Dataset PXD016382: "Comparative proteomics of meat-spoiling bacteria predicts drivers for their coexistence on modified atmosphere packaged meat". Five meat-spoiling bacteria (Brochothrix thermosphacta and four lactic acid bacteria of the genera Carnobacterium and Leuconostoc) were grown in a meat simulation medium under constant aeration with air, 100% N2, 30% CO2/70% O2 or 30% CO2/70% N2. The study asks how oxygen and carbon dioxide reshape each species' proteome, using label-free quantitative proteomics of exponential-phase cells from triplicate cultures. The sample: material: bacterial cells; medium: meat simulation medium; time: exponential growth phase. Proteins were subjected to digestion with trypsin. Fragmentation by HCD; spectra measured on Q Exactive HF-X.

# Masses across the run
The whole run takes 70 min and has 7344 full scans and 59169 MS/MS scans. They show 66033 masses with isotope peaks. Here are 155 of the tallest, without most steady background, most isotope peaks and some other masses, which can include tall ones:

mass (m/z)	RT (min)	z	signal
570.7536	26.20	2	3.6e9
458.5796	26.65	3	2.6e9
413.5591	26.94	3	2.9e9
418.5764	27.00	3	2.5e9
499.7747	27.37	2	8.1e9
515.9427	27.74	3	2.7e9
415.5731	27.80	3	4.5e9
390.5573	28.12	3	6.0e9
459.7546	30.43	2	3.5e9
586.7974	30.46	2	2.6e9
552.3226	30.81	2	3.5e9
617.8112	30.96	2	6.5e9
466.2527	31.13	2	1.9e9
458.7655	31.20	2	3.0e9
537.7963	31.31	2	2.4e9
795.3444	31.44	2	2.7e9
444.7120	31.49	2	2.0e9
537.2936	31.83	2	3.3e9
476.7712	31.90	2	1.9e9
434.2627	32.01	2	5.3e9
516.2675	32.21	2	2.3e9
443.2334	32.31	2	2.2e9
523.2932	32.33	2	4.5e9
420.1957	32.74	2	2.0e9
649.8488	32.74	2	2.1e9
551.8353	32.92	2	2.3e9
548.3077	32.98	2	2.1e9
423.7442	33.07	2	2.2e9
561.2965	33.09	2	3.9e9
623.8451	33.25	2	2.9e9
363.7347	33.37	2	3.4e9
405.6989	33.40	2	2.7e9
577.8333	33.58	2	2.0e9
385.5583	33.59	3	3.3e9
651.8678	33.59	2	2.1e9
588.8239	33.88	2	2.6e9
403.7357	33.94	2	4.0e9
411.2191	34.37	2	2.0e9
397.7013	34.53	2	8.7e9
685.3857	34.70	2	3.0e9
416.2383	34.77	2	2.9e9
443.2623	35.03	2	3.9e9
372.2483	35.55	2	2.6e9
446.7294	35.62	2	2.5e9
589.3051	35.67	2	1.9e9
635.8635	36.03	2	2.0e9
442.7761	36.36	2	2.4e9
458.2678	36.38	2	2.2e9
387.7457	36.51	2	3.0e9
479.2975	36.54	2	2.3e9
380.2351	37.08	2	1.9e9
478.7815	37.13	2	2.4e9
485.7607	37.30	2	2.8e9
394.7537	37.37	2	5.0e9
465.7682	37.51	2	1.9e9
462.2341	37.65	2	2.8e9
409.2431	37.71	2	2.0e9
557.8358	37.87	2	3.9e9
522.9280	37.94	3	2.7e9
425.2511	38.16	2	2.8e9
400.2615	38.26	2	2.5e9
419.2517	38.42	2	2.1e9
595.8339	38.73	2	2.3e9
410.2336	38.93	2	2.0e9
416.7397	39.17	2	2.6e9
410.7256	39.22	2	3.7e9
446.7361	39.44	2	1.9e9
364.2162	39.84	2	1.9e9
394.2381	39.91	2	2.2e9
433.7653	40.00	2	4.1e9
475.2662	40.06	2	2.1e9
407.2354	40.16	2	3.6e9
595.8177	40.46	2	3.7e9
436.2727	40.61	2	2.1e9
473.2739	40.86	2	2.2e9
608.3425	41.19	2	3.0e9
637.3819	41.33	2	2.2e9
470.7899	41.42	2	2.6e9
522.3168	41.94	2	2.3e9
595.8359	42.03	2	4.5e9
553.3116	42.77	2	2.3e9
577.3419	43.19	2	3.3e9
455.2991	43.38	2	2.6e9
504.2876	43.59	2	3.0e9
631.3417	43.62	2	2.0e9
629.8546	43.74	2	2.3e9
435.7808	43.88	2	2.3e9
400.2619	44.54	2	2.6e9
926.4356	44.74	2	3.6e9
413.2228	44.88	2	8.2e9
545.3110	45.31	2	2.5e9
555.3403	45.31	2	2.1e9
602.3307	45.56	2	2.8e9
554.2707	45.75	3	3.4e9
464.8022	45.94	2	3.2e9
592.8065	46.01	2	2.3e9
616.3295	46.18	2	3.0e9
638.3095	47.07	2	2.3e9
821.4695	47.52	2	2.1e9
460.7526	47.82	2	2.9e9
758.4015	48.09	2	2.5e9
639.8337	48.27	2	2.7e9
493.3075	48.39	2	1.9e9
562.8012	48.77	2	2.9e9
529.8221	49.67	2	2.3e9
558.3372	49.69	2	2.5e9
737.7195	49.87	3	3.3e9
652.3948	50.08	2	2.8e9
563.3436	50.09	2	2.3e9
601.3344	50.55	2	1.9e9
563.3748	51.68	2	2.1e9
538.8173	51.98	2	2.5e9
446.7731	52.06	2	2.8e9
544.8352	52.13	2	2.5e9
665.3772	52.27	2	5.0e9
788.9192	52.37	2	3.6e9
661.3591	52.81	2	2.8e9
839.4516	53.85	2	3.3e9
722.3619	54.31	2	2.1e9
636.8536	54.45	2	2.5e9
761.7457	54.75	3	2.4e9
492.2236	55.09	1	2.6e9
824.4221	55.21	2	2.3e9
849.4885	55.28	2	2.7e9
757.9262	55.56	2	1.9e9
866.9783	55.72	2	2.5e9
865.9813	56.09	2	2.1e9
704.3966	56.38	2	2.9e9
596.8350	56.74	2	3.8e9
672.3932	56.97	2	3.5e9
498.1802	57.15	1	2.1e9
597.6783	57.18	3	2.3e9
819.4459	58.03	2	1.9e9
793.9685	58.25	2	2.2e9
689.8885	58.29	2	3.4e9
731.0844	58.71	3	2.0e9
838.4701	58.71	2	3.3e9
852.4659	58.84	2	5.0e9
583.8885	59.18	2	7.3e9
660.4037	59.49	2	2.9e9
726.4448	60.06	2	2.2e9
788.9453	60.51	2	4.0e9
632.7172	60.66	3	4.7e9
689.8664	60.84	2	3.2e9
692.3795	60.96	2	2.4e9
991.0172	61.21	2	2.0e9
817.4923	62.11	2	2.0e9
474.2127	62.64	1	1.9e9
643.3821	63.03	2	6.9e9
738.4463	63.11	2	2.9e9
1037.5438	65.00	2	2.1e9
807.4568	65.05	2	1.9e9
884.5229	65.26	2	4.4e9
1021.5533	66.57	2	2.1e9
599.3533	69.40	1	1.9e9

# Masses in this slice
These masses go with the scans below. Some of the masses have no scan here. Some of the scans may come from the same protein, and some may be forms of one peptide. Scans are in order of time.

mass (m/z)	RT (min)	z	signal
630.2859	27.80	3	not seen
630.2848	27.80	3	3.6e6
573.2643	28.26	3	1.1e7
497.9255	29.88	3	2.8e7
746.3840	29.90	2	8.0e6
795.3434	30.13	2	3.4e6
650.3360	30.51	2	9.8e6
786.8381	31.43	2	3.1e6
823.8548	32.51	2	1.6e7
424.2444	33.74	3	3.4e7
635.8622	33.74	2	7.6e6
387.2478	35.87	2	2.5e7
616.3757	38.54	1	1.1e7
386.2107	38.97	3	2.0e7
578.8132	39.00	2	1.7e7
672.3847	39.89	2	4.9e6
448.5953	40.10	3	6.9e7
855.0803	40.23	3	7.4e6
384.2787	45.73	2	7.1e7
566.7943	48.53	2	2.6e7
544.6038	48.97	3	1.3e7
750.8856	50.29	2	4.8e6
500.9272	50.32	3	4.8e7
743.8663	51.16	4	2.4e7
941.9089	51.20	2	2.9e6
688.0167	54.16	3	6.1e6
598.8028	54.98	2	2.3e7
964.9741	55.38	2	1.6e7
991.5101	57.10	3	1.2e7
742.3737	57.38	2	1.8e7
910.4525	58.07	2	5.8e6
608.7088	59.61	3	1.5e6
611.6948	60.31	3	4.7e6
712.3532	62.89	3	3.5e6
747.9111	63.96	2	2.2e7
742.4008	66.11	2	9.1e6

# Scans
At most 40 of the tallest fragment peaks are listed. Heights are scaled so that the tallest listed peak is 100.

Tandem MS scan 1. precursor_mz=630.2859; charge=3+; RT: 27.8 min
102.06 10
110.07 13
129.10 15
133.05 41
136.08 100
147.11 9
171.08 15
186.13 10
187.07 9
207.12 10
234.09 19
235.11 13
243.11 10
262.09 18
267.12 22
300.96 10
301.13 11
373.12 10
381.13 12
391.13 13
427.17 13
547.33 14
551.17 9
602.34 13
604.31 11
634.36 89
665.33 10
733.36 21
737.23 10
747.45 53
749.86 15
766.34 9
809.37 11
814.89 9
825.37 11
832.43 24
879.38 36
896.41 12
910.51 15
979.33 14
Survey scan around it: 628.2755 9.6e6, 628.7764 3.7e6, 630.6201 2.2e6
ID: C(cam)TEC(cam)GEQNYISTK(cam)NK
ID confidence: 70%
Fragment ions:
147.11  y1
547.33  y4
634.36  y5
747.45  y6
910.51  y7
749.86  y12++
262.09  b2
391.13  b3
551.17  b4
737.23  b6
979.33  b8
129.10  y1-H2O
373.12  b3-H2O
133.05  a1
234.09  a2
187.07  internal GE
243.11  internal QN
102.06  Imm-E
136.08  Imm-Y

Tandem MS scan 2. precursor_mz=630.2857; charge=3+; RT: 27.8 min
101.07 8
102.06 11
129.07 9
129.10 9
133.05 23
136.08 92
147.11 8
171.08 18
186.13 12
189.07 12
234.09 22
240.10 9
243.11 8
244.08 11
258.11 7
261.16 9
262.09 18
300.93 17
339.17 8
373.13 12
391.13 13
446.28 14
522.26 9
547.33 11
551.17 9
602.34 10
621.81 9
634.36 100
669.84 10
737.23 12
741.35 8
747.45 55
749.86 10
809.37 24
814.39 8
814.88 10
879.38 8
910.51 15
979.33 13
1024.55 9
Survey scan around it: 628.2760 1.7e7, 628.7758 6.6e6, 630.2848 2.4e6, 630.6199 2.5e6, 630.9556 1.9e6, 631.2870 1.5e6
ID: C(cam)TEC(cam)GEQNYISTK(cam)NK
ID confidence: 90%
Fragment ions:
147.11  y1
261.16  y2
446.28  y3
547.33  y4
634.36  y5
747.45  y6
910.51  y7
1024.55  y8
669.84  y11++
749.86  y12++
814.39  y13++
262.09  b2
391.13  b3
551.17  b4
737.23  b6
979.33  b8
129.10  y1-H2O
741.35  y12-NH3++
244.08  b2-H2O
373.13  b3-H2O
133.05  a1
234.09  a2
240.10  internal EQ-H2O
243.11  internal QN
258.11  internal EQ
101.07  Imm-Q
102.06  Imm-E
136.08  Imm-Y

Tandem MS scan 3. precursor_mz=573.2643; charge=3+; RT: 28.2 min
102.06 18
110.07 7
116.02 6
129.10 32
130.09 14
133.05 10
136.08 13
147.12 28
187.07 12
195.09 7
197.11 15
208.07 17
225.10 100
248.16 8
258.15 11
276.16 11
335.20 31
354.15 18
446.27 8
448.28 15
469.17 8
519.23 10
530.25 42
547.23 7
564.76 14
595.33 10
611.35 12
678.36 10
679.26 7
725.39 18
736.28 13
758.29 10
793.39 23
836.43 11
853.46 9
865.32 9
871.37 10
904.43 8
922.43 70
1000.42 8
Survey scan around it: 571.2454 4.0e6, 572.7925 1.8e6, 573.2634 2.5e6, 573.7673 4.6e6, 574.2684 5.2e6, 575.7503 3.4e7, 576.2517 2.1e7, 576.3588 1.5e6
ID: KC(cam)TEC(cam)GEQNYISTK
ID confidence: 99%
Fragment ions:
147.12  y1
248.16  y2
335.20  y3
448.28  y4
611.35  y5
725.39  y6
853.46  y7
519.23  b4
679.26  b5
736.28  b6
865.32  b7
129.10  y1-H2O
130.09  y1-NH3
836.43  y7-NH3
102.06  Imm-E
133.05  Imm-C(cam)
136.08  Imm-Y

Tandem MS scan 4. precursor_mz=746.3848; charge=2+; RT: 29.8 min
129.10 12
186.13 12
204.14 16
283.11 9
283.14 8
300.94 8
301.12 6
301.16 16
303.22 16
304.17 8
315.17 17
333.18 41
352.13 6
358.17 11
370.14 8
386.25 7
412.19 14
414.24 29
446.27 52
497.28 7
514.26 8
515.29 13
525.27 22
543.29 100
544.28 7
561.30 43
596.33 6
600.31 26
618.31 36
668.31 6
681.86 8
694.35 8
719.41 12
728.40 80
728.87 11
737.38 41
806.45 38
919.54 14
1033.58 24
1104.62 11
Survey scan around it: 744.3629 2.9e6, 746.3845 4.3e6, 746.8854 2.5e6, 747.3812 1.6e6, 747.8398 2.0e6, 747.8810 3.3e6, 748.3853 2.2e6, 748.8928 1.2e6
ID: EGNSANLSTSIDRK
ID confidence: 99%
Fragment ions:
303.22  y2
719.41  y6
806.45  y7
919.54  y8
1033.58  y9
1104.62  y10
596.33  y11++
681.86  y13++
301.12  b3
129.10  y1-H2O
283.11  b3-H2O
370.14  b4-H2O
668.31  b7-H2O
737.38  prec-H2O++
315.17  internal NLS

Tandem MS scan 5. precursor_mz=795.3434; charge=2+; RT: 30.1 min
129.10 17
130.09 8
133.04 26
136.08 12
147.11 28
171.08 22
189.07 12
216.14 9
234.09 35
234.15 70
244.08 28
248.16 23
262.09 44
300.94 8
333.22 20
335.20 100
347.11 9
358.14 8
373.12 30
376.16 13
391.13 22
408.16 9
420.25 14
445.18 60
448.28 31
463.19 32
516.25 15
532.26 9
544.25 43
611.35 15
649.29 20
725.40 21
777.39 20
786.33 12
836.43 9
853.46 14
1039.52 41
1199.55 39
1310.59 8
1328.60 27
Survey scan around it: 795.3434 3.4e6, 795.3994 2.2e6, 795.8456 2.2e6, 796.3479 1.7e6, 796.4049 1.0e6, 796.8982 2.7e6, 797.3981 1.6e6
Compared with scan 3, the neutral mass is about 128.10 Da lighter. Shared peaks include scan 3's y1, y2, y3, y4, y5, y6 and y7. Shifted by that mass: scan 3's b4 to 391.13 (b3 here).
ID: C(cam)TEC(cam)GEQNYISTK
ID confidence: 99%
Fragment ions:
147.11  y1
248.16  y2
335.20  y3
448.28  y4
611.35  y5
725.40  y6
853.46  y7
1039.52  y9
1199.55  y10
1328.60  y11
262.09  b2
391.13  b3
129.10  y1-H2O
130.09  y1-NH3
836.43  y7-NH3
1310.59  y11-H2O
244.08  b2-H2O
373.12  b3-H2O
133.04  a1
234.09  a2
786.33  prec-H2O++
347.11  internal EC(cam)G
136.08  Imm-Y

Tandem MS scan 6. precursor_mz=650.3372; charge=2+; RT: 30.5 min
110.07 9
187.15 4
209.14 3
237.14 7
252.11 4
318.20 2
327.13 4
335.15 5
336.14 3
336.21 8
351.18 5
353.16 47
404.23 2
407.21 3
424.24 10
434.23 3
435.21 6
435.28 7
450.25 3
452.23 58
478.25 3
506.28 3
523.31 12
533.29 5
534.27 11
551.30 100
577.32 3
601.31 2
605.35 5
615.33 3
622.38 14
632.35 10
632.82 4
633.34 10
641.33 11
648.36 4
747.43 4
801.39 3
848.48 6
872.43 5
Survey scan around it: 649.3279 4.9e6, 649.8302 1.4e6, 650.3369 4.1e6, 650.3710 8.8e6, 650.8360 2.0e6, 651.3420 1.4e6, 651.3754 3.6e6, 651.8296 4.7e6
ID: EQGHTVMIATGR
ID confidence: 65%
Fragment ions:
404.23  y4
648.36  y6
747.43  y7
848.48  y8
641.33  prec-H2O++
110.07  Imm-H

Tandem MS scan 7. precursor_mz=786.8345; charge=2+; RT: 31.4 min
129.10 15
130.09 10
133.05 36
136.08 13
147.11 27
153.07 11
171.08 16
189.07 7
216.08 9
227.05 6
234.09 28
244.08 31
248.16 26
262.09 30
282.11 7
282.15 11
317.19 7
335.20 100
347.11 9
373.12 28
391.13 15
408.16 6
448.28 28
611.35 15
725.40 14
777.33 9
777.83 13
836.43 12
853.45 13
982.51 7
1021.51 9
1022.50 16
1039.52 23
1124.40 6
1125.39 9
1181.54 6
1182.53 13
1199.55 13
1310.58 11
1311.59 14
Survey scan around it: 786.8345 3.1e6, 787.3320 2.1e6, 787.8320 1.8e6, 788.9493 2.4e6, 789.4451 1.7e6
ID: unidentified

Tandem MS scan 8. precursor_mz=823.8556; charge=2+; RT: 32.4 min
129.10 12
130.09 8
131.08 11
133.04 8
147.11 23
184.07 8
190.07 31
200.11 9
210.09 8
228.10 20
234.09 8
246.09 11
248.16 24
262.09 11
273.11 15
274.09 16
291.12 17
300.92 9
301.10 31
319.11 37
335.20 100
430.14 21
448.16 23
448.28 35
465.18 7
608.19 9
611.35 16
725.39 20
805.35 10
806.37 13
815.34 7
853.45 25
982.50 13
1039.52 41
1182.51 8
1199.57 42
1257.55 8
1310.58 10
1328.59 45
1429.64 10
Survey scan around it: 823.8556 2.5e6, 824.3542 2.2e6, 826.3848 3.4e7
Against scan 5, the neutral mass is about 57.02 Da heavier. The peaks in common include scan 5's y2, y3, y4, y5, y6, y7, y9 and y11. Moved by the same mass: scan 5's b2 to 319.11, b3 to 448.16.
ID: (cam)-C(cam)TEC(cam)GEQNYISTK
ID confidence: 90%
Fragment ions:
147.11  y1
248.16  y2
335.20  y3
448.28  y4
611.35  y5
725.39  y6
853.45  y7
982.50  y8
1039.52  y9
1328.59  y11
1429.64  y12
319.11  b2
448.16  b3
608.19  b4
129.10  y1-H2O
130.09  y1-NH3
1310.58  y11-H2O
301.10  b2-H2O
430.14  b3-H2O
190.07  a1
291.12  a2
815.34  prec-NH3++
133.04  Imm-C(cam)

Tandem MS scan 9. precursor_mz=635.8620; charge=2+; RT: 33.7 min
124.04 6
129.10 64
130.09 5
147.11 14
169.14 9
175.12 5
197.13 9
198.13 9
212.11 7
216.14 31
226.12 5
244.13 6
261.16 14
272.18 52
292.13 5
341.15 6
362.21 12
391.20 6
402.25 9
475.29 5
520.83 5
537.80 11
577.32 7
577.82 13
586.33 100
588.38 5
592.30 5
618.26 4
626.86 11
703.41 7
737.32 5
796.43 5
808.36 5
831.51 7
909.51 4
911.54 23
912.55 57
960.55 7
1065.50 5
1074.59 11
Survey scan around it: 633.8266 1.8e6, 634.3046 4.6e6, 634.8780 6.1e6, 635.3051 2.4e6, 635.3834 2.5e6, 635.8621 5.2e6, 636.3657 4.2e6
ID: VPNEKDILTNK
ID confidence: 99%
Fragment ions:
147.11  y1
261.16  y2
362.21  y3
475.29  y4
588.38  y5
703.41  y6
831.51  y7
960.55  y8
1074.59  y9
537.80  y9++
586.33  y10++
197.13  b2
796.43  b7
909.51  b8
129.10  y1-H2O
130.09  y1-NH3
244.13  y2-NH3
577.32  y10-H2O++
577.82  y10-NH3++
169.14  a2
626.86  prec-H2O++
212.11  internal PN
341.15  internal PNE

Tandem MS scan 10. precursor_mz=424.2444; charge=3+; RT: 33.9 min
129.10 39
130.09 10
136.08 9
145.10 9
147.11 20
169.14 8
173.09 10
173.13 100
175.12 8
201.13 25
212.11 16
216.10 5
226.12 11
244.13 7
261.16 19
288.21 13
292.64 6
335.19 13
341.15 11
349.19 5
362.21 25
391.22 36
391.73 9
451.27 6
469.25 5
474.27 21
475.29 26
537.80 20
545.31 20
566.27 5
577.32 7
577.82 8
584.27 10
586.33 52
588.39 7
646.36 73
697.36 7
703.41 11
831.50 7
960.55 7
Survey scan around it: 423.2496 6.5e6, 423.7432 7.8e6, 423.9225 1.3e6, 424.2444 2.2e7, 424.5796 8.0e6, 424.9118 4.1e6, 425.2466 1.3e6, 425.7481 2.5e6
The same neutral mass as scan 9, at another charge and at about the same time. The peaks in common include scan 9's y2, y3, y4, y6, y7, y8, y9++ and y10++.
ID: VPNEKDILTNK
ID confidence: 99%
Fragment ions:
147.11  y1
261.16  y2
362.21  y3
475.29  y4
703.41  y6
831.50  y7
960.55  y8
537.80  y9++
586.33  y10++
391.22  y10+++
129.10  y1-H2O
130.09  y1-NH3
244.13  y2-NH3
173.09  y3-NH3++
577.32  y10-H2O++
577.82  y10-NH3++
169.14  a2
341.15  internal PNE
469.25  internal PNEK
584.27  internal PNEKD
697.36  internal PNEKDI

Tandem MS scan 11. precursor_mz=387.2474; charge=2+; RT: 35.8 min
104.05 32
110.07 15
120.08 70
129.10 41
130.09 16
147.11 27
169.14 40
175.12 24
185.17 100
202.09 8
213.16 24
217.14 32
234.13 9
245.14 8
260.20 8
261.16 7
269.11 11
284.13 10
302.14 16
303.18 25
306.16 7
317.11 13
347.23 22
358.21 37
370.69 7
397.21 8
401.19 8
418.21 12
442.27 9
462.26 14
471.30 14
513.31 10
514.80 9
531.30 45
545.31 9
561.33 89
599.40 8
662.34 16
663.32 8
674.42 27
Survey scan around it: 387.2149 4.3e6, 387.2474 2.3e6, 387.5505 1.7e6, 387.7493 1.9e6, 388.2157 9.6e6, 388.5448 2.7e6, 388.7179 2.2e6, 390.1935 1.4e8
ID: VIVDSIK
ID confidence: 99%
Fragment ions:
147.11  y1
260.20  y2
347.23  y3
462.26  y4
561.33  y5
674.42  y6
213.16  b2
129.10  y1-H2O
130.09  y1-NH3
185.17  a2
284.13  internal VDS-H2O
302.14  internal VDS
Another precursor seems to contribute: MSNDIKLPGGK, 3+, precursor 387.22. Ions: y3 261.16, y4 358.21, y5 471.30, y6 599.40

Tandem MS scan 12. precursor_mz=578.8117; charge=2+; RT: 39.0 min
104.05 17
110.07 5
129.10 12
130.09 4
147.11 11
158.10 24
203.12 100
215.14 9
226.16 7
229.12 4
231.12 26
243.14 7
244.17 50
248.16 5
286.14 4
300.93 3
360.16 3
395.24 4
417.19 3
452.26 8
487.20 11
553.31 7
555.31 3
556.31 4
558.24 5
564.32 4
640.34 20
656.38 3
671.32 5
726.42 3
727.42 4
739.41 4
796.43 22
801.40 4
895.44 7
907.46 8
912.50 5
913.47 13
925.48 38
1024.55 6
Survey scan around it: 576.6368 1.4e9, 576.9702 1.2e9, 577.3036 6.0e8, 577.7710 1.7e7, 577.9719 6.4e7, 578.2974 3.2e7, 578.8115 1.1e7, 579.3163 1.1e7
ID: ELLAHSFDPK
ID confidence: 99%
Fragment ions:
147.11  y1
244.17  y2
801.40  y7
243.14  b2
564.32  b5
129.10  y1-H2O
130.09  y1-NH3
226.16  y2-H2O
895.44  b8-H2O
215.14  a2
360.16  internal FDP
487.20  internal HSFD
110.07  Imm-H

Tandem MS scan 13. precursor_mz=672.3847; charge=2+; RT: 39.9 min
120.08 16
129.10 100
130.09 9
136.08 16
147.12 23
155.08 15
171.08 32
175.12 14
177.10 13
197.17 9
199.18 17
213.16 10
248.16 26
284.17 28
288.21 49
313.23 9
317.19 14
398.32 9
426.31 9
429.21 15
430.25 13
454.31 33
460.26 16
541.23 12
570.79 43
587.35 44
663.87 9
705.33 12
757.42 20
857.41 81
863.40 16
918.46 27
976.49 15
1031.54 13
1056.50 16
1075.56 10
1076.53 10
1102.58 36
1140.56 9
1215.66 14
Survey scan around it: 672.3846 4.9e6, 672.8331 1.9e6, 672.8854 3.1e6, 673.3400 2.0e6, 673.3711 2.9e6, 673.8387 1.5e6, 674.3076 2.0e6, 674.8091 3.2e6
ID: KLAITDDPIETK
ID confidence: 99%
Fragment ions:
147.12  y1
248.16  y2
587.35  y5
918.46  y8
1031.54  y9
1102.58  y10
1215.66  y11
313.23  b3
426.31  b4
757.42  b7
129.10  y1-H2O
130.09  y1-NH3
398.32  a4
663.87  prec-NH3++

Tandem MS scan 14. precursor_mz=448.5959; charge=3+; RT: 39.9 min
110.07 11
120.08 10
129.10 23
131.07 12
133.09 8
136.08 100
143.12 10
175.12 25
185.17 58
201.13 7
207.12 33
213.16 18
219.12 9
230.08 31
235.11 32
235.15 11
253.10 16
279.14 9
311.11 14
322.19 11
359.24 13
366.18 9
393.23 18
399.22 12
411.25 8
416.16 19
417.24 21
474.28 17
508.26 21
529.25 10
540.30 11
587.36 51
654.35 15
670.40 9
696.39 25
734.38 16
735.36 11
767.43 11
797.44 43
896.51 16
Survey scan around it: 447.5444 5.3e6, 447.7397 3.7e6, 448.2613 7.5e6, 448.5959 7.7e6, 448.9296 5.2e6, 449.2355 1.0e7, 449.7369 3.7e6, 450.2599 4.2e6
ID: LVAYVTGVEHVR with an M+1 precursor
ID confidence: 90%
Fragment ions:
175.12  y1
411.25  y3
540.30  y4
696.39  y6
797.44  y7
399.22  y7++
896.51  y8
213.16  b2
185.17  a2
207.12  internal AY-CO
235.11  internal AY
366.18  internal VEH
110.07  Imm-H
136.08  Imm-Y

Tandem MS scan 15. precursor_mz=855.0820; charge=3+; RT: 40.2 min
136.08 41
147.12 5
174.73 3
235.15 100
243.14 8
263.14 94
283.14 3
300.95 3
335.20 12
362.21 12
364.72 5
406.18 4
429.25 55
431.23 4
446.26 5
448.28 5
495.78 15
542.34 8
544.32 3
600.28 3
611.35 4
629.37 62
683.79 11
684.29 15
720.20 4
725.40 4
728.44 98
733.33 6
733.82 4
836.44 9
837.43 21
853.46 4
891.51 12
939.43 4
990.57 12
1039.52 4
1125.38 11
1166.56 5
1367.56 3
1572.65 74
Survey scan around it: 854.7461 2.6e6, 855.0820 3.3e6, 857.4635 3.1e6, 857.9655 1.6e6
ID: M(ox)RVN(deam)ITLKC(cam)TEC(cam)GEQNYISTK with an M+1 precursor
ID confidence: 70%
Next best: M(ox)RVNITLKC(cam)TEC(cam)GEQNYISTK with an M+2 precursor 15%
Deamidation and a 13C precursor both add about 1 Da.
Fragment ions under the best match:
147.12  y1
335.20  y3
448.28  y4
611.35  y5
725.40  y6
853.46  y7
1039.52  y9
600.28  y10++
1572.65  y13-NH3
136.08  Imm-Y

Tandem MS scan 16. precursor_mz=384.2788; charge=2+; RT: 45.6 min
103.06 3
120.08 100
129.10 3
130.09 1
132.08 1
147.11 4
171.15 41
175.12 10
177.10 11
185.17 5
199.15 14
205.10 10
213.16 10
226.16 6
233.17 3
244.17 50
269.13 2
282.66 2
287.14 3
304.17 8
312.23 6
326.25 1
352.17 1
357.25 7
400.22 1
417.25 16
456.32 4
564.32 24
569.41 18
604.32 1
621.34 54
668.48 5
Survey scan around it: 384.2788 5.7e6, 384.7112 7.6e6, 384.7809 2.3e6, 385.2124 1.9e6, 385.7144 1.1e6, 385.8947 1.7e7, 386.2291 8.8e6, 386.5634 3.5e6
ID: VVLVIPK
ID confidence: 99%
Fragment ions:
147.11  y1
244.17  y2
357.25  y3
456.32  y4
569.41  y5
668.48  y6
199.15  b2
312.23  b3
129.10  y1-H2O
130.09  y1-NH3
226.16  y2-H2O
171.15  a2
326.25  internal LVI

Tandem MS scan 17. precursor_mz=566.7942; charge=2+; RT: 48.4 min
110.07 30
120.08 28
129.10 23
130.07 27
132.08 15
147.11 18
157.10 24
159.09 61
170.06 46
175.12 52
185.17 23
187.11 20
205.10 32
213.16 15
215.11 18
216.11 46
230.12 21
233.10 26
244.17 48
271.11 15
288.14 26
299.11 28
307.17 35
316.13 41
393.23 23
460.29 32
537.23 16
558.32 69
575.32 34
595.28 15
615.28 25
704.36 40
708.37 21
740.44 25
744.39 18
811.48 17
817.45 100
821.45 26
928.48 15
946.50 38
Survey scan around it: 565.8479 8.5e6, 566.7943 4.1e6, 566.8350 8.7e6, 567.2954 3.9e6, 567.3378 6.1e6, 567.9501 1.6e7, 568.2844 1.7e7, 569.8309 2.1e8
ID: WELEDTALR
ID confidence: 99%
Fragment ions:
175.12  y1
460.29  y4
575.32  y5
704.36  y6
817.45  y7
946.50  y8
316.13  b2
928.48  y8-H2O
288.14  a2
159.09  Imm-W

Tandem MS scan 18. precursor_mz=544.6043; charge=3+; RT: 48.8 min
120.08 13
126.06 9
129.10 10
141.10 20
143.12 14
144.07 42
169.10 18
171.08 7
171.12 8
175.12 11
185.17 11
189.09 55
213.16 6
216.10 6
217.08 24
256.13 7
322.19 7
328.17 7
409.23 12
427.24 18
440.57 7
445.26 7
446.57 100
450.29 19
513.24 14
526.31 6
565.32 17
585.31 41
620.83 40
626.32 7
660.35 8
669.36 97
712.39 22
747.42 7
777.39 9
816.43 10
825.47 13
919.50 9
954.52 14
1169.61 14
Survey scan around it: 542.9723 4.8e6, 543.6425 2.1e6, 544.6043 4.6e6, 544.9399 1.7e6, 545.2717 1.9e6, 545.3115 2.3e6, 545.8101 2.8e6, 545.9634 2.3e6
ID: not identified

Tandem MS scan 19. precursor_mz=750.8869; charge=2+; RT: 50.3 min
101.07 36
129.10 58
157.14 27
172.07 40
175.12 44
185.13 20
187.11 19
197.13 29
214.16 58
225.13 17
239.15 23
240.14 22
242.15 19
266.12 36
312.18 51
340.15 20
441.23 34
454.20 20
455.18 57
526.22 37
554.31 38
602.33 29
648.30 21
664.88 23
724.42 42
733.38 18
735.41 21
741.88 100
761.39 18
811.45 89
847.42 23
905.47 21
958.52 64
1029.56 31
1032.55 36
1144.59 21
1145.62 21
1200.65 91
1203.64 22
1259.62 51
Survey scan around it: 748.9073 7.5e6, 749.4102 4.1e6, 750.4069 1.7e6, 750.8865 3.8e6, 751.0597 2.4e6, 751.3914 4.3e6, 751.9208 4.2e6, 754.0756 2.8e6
ID: QLDDAFSGIIEHR
ID confidence: 99%
Fragment ions:
175.12  y1
312.18  y2
441.23  y3
554.31  y4
724.42  y6
811.45  y7
958.52  y8
1029.56  y9
1144.59  y10
1259.62  y11
242.15  b2
225.13  b2-NH3
340.15  b3-NH3
454.20  b4-H2O
455.18  b4-NH3
526.22  b5-NH3
101.07  a1
214.16  a2
741.88  prec-H2O++

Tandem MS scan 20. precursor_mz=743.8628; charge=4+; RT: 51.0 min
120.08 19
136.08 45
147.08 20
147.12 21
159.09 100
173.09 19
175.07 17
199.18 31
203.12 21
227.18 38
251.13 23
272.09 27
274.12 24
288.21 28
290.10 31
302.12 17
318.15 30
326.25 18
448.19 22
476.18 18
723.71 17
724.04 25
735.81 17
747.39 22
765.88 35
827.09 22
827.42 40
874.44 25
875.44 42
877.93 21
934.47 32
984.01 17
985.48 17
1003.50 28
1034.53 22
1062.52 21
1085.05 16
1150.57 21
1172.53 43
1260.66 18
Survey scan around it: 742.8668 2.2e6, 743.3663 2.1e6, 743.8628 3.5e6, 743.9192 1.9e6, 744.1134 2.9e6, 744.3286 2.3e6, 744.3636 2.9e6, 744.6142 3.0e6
ID: SSDWQEATTVLSHPQGLAQC(cam)HDYLTK
ID confidence: 90%
Fragment ions:
147.12  y1
765.88  y13++
877.93  y15++
934.47  y16++
984.01  y17++
1034.53  y18++
1085.05  y19++
723.71  y19+++
747.39  y20+++
175.07  b2
290.10  b3
476.18  b4
272.09  b3-H2O
147.08  a2
448.19  a4
173.09  internal AT
274.12  internal DW-CO
302.12  internal DW
136.08  Imm-Y
159.09  Imm-W
724.04  y19+++ isotope

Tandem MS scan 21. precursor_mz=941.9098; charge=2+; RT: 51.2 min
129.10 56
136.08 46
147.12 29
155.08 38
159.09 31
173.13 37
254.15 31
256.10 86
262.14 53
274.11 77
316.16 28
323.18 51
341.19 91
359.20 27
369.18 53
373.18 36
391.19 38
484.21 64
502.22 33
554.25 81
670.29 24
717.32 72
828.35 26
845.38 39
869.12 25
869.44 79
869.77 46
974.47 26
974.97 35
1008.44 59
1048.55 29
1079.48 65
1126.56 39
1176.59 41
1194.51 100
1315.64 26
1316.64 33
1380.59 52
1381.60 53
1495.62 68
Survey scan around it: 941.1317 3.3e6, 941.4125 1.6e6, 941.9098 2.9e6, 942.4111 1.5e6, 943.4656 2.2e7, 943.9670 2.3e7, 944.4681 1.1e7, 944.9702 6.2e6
ID: EGSIDWDAYQYYEDK with an M+1 precursor
ID confidence: 99%
Fragment ions:
147.12  y1
262.14  y2
391.19  y3
554.25  y4
717.32  y5
845.38  y6
1008.44  y7
1079.48  y8
1194.51  y9
1380.59  y10
1495.62  y11
274.11  b3
502.22  b5
129.10  y1-H2O
373.18  y3-H2O
828.35  y6-NH3
256.10  b3-H2O
369.18  b4-H2O
484.21  b5-H2O
670.29  b6-H2O
316.16  internal SID
136.08  Imm-Y
159.09  Imm-W
1381.60  y10 isotope

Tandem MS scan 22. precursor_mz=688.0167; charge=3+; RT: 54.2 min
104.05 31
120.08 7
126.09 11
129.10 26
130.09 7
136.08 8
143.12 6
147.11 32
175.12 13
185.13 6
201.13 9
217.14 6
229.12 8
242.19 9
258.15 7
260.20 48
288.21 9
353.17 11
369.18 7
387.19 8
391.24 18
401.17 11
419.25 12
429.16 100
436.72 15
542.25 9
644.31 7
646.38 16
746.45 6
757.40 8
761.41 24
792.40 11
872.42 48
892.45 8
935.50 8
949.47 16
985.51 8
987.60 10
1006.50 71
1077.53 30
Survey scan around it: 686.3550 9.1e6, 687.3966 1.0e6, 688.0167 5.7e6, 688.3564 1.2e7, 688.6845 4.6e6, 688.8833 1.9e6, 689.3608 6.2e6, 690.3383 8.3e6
ID: NKNETGIDIAGGMDNLMLR
ID confidence: 99%
Fragment ions:
175.12  y1
288.21  y2
419.25  y3
646.38  y5
761.41  y6
892.45  y7
949.47  y8
1006.50  y9
1077.53  y10
644.31  b6
757.40  b7
872.42  b8
436.72  b8++
985.51  b9
185.13  internal IA
201.13  internal ID-CO
229.12  internal ID
387.19  internal TGID
104.05  Imm-M

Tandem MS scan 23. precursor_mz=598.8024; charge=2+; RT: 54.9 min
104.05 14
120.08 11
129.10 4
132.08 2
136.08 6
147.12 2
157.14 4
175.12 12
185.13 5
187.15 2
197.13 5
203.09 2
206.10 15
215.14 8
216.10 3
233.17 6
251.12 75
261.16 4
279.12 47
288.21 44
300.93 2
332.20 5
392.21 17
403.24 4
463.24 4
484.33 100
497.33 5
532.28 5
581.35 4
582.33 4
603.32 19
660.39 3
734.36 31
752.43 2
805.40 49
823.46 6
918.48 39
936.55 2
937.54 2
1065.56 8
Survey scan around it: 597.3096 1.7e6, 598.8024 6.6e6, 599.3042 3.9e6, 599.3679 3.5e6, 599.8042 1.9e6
ID: MFLAMAEDIR
ID confidence: 99%
Fragment ions:
175.12  y1
288.21  y2
403.24  y3
532.28  y4
603.32  y5
734.36  y6
805.40  y7
918.48  y8
1065.56  y9
279.12  b2
392.21  b3
463.24  b4
251.12  a2
157.14  internal LA-CO
185.13  internal LA
203.09  internal AM
233.17  internal FL-CO
261.16  internal FL
332.20  internal FLA
104.05  Imm-M
120.08  Imm-F

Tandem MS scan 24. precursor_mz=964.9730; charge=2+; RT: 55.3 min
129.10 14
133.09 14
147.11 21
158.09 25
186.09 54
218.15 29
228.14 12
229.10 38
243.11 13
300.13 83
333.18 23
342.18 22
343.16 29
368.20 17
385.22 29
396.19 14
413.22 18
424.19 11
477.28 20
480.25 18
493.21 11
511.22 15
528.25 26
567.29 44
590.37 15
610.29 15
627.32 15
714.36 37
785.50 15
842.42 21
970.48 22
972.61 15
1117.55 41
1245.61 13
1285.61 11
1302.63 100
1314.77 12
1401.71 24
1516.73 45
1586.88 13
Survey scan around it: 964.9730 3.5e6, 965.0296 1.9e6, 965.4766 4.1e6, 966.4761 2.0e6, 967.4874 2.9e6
ID: NAGGIDVGQFQQFSFDAK
ID confidence: 99%
Fragment ions:
147.11  y1
218.15  y2
333.18  y3
480.25  y4
567.29  y5
714.36  y6
842.42  y7
970.48  y8
1117.55  y9
1245.61  y10
1302.63  y11
1401.71  y12
1516.73  y13
186.09  b2
243.11  b3
300.13  b4
413.22  b5
528.25  b6
627.32  b7
129.10  y1-H2O
1285.61  y11-NH3
396.19  b5-NH3
511.22  b6-NH3
610.29  b7-NH3
158.09  a2
385.22  a5
228.14  internal GGI
343.16  internal GGID

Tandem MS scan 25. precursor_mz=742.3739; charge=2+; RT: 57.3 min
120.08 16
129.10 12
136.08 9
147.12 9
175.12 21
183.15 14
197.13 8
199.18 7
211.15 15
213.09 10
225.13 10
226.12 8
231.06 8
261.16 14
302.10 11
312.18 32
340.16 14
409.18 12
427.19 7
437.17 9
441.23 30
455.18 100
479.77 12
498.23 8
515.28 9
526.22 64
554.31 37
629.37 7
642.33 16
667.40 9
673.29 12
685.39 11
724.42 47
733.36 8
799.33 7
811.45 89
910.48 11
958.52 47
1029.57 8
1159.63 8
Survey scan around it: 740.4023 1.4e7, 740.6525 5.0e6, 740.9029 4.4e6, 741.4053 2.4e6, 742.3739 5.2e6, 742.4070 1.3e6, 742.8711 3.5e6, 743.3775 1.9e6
Relative to scan 19, the neutral mass is about 17.03 Da lighter. The peaks in common include that scan's y1, y2, y3, y4, y6, y7, y8 and y9. Shifted by that mass: that scan's b2 to 225.13.
ID: (pyro)-QLDDAFSGIIEHR
ID confidence: 99%
Fragment ions:
175.12  y1
312.18  y2
441.23  y3
554.31  y4
667.40  y5
724.42  y6
811.45  y7
958.52  y8
479.77  y8++
1029.57  y9
515.28  y9++
225.13  b2
340.16  b3
455.18  b4
526.22  b5
673.29  b6
437.17  b4-H2O
799.33  b8-H2O
197.13  a2
427.19  a4
498.23  a5
733.36  prec-H2O++
231.06  internal DD
302.10  internal DDA
120.08  Imm-F

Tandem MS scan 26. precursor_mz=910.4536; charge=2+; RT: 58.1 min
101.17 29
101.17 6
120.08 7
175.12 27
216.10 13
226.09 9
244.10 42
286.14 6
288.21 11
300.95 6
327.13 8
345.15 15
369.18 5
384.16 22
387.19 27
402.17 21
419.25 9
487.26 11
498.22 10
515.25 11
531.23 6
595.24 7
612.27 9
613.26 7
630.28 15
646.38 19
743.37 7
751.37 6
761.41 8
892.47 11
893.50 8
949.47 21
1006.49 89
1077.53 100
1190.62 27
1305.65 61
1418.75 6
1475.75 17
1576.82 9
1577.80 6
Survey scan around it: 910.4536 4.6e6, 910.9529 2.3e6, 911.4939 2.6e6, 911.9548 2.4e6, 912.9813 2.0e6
Relative to scan 22, this peptide measures about 242.14 Da lighter. Shared peaks include that scan's y1, y2, y3, y5, y6, y8, y9 and y10. Shifted by that mass: scan 22's b6 to 402.17 (b4 here), b7 to 515.25 (b5 here), b8 to 630.28 (b6 here), b9 to 743.37 (b7 here).
ID: NETGIDIAGGMDNLMLR
ID confidence: 99%
Fragment ions:
175.12  y1
288.21  y2
419.25  y3
646.38  y5
761.41  y6
949.47  y8
1006.49  y9
1077.53  y10
1190.62  y11
1305.65  y12
1475.75  y14
1576.82  y15
244.10  b2
345.15  b3
402.17  b4
515.25  b5
630.28  b6
743.37  b7
226.09  b2-H2O
327.13  b3-H2O
384.16  b4-H2O
498.22  b5-NH3
612.27  b6-H2O
613.26  b6-NH3
216.10  a2
487.26  a5
286.14  internal GID
387.19  internal TGID

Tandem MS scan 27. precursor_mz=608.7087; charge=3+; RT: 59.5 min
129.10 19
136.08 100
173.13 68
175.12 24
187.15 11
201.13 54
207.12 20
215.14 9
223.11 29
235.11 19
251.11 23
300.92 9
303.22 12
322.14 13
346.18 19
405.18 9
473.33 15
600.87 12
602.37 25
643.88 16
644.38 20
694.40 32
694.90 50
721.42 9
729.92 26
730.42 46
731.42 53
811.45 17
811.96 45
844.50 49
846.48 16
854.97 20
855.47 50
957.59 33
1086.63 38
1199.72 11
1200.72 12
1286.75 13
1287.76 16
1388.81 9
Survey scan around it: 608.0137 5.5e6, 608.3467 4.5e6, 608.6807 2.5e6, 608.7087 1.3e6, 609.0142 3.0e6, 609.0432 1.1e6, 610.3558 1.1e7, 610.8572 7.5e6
ID: no peptide assigned

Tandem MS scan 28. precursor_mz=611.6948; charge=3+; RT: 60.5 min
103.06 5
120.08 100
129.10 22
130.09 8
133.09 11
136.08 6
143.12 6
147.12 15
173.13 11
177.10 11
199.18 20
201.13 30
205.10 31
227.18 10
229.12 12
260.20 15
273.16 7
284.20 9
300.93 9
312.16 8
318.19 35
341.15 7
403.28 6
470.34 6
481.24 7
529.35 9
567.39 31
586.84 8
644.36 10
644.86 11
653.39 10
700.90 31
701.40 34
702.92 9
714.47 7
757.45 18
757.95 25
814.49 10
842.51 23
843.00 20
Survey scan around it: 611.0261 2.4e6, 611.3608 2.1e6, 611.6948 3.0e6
ID: DLTVVGPLLLHIQETGK
ID confidence: 90%
Fragment ions:
147.12  y1
653.39  y12++
702.92  y13++
229.12  b2
130.09  y1-NH3
644.86  y12-NH3++
312.16  b3-H2O
201.13  a2

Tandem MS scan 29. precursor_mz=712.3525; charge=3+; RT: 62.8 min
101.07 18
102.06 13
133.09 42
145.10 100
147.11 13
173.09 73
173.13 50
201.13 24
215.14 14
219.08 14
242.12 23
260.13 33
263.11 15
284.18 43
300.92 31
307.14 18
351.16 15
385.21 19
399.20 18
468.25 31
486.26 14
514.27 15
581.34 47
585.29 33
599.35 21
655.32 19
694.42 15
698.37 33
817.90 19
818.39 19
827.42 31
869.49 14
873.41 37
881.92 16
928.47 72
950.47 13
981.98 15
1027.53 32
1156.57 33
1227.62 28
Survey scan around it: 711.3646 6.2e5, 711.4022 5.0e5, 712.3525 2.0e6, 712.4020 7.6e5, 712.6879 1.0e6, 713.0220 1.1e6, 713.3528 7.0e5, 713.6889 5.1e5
ID: TASLQM(ox)M(ox)LAEVTELWDHK
ID confidence: 99%
Fragment ions:
147.11  y1
284.18  y2
399.20  y3
585.29  y4
698.37  y5
827.42  y6
928.47  y7
1027.53  y8
514.27  y8++
1156.57  y9
1227.62  y10
817.90  y13++
881.92  y14++
981.98  y16++
173.09  b2
260.13  b3
873.41  y14-NH3++
242.12  b3-H2O
145.10  a2
173.13  internal SL-CO
201.13  internal SL
101.07  Imm-Q
102.06  Imm-E

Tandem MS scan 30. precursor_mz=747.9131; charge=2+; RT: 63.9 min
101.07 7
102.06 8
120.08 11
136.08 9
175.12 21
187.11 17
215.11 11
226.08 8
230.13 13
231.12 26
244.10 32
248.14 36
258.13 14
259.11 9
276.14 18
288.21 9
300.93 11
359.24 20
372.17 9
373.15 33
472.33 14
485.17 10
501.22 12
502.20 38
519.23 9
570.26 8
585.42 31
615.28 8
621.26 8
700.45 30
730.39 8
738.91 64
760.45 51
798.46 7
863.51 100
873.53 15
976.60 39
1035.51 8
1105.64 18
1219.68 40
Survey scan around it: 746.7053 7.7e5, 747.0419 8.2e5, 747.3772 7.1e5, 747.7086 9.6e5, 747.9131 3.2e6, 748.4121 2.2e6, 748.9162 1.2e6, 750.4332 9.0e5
ID: QFNEIYDLLAIR
ID confidence: 99%
Fragment ions:
175.12  y1
288.21  y2
359.24  y3
472.33  y4
585.42  y5
700.45  y6
863.51  y7
976.60  y8
1105.64  y9
1219.68  y10
276.14  b2
519.23  b4
258.13  b2-H2O
259.11  b2-NH3
372.17  b3-H2O
373.15  b3-NH3
501.22  b4-H2O
502.20  b4-NH3
615.28  b5-NH3
101.07  a1
248.14  a2
738.91  prec-H2O++
226.08  internal NE-H2O
244.10  internal NE
102.06  Imm-E
120.08  Imm-F
136.08  Imm-Y

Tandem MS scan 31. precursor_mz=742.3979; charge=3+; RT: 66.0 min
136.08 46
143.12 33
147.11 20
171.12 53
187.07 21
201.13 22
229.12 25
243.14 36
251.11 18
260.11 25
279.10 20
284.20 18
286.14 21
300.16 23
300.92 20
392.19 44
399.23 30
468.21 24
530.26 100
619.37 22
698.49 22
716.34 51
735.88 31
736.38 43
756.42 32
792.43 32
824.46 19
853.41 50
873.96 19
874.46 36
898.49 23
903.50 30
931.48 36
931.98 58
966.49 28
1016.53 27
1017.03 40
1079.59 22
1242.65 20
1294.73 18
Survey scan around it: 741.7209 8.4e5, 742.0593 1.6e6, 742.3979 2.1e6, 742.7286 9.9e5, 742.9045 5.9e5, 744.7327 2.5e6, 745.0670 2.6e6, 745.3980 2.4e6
ID: unassigned

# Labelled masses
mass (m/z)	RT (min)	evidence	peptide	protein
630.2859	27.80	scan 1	C(cam)TEC(cam)GEQNYISTK(cam)NK (uncertain)	rpmG, if the peptide is right
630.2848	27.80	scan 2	C(cam)TEC(cam)GEQNYISTK(cam)NK	rpmG
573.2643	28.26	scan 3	KC(cam)TEC(cam)GEQNYISTK	rpmG
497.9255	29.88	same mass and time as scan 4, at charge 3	EGNSANLSTSIDRK	rsh
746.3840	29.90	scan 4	EGNSANLSTSIDRK	rsh
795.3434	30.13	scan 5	C(cam)TEC(cam)GEQNYISTK	rpmG
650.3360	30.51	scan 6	EQGHTVMIATGR (uncertain)	ribZC, if the peptide is right
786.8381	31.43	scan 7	no label	-
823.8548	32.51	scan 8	(cam)-C(cam)TEC(cam)GEQNYISTK	rpmG
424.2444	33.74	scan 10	VPNEKDILTNK	DUF1775 domain-containing protein (A0A1D2KDZ1)
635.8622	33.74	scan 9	VPNEKDILTNK	DUF1775 domain-containing protein (A0A1D2KDZ1)
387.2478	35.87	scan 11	VIVDSIK	rsh
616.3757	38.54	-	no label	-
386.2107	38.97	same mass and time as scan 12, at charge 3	ELLAHSFDPK	rsh
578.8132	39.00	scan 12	ELLAHSFDPK	rsh
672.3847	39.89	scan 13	KLAITDDPIETK	pheA
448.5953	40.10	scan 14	LVAYVTGVEHVR with an M+1 precursor	asnC
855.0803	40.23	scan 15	M(ox)RVN(deam)ITLKC(cam)TEC(cam)GEQNYISTK with an M+1 precursor (uncertain)	rpmG
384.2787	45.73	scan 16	VVLVIPK	DUF1775 domain-containing protein (A0A1D2KDZ1)
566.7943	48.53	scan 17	WELEDTALR	rsh
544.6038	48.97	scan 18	no label	-
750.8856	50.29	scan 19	QLDDAFSGIIEHR	ribZC
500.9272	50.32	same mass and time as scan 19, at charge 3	QLDDAFSGIIEHR	ribZC
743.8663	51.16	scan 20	SSDWQEATTVLSHPQGLAQC(cam)HDYLTK	pheA
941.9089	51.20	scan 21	EGSIDWDAYQYYEDK with an M+1 precursor	DUF1775 domain-containing protein (A0A1D2KDZ1)
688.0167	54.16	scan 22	NKNETGIDIAGGMDNLMLR	rsh
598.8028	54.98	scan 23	MFLAMAEDIR	rsh
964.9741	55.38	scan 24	NAGGIDVGQFQQFSFDAK	DUF1775 domain-containing protein (A0A1D2KDZ1)
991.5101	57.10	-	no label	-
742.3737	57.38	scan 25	(pyro)-QLDDAFSGIIEHR	ribZC
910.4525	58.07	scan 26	NETGIDIAGGMDNLMLR	rsh
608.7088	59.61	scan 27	no label	-
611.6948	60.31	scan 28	DLTVVGPLLLHIQETGK	DNA alkylation repair protein (A0A291BXL2)
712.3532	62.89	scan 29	TASLQM(ox)M(ox)LAEVTELWDHK	yqgQ
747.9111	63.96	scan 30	QFNEIYDLLAIR	rsh
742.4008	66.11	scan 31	no label	-

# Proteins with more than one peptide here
- Scans 2, 3, 5, 8 and 15: 4 peptides of Large ribosomal subunit protein bL33 (rpmG, A0A1D2L7K7). These scans cover residues 1-23 of its 49 residues. Scan 1 may belong here too.
- Scans 4, 11, 12, 17, 22, 23, 26 and 30: 8 peptides of GTP pyrophosphokinase (rsh, A0A1D2KV69). These scans cover residues 127-136, 185-193, 258-276, 348-361, 500-509 and 588-606 of its 742 residues.
- Scans 9, 10, 16, 21 and 24: 4 peptides of DUF1775 domain-containing protein (CNY62_04035, A0A1D2KDZ1). These scans cover residues 44-61, 96-113 and 118-132 of its 208 residues.
- Scans 13 and 20: 2 peptides of Prephenate dehydratase (pheA, A0A1D2L6V8). These scans cover residues 93-118 and 184-195 of its 280 residues.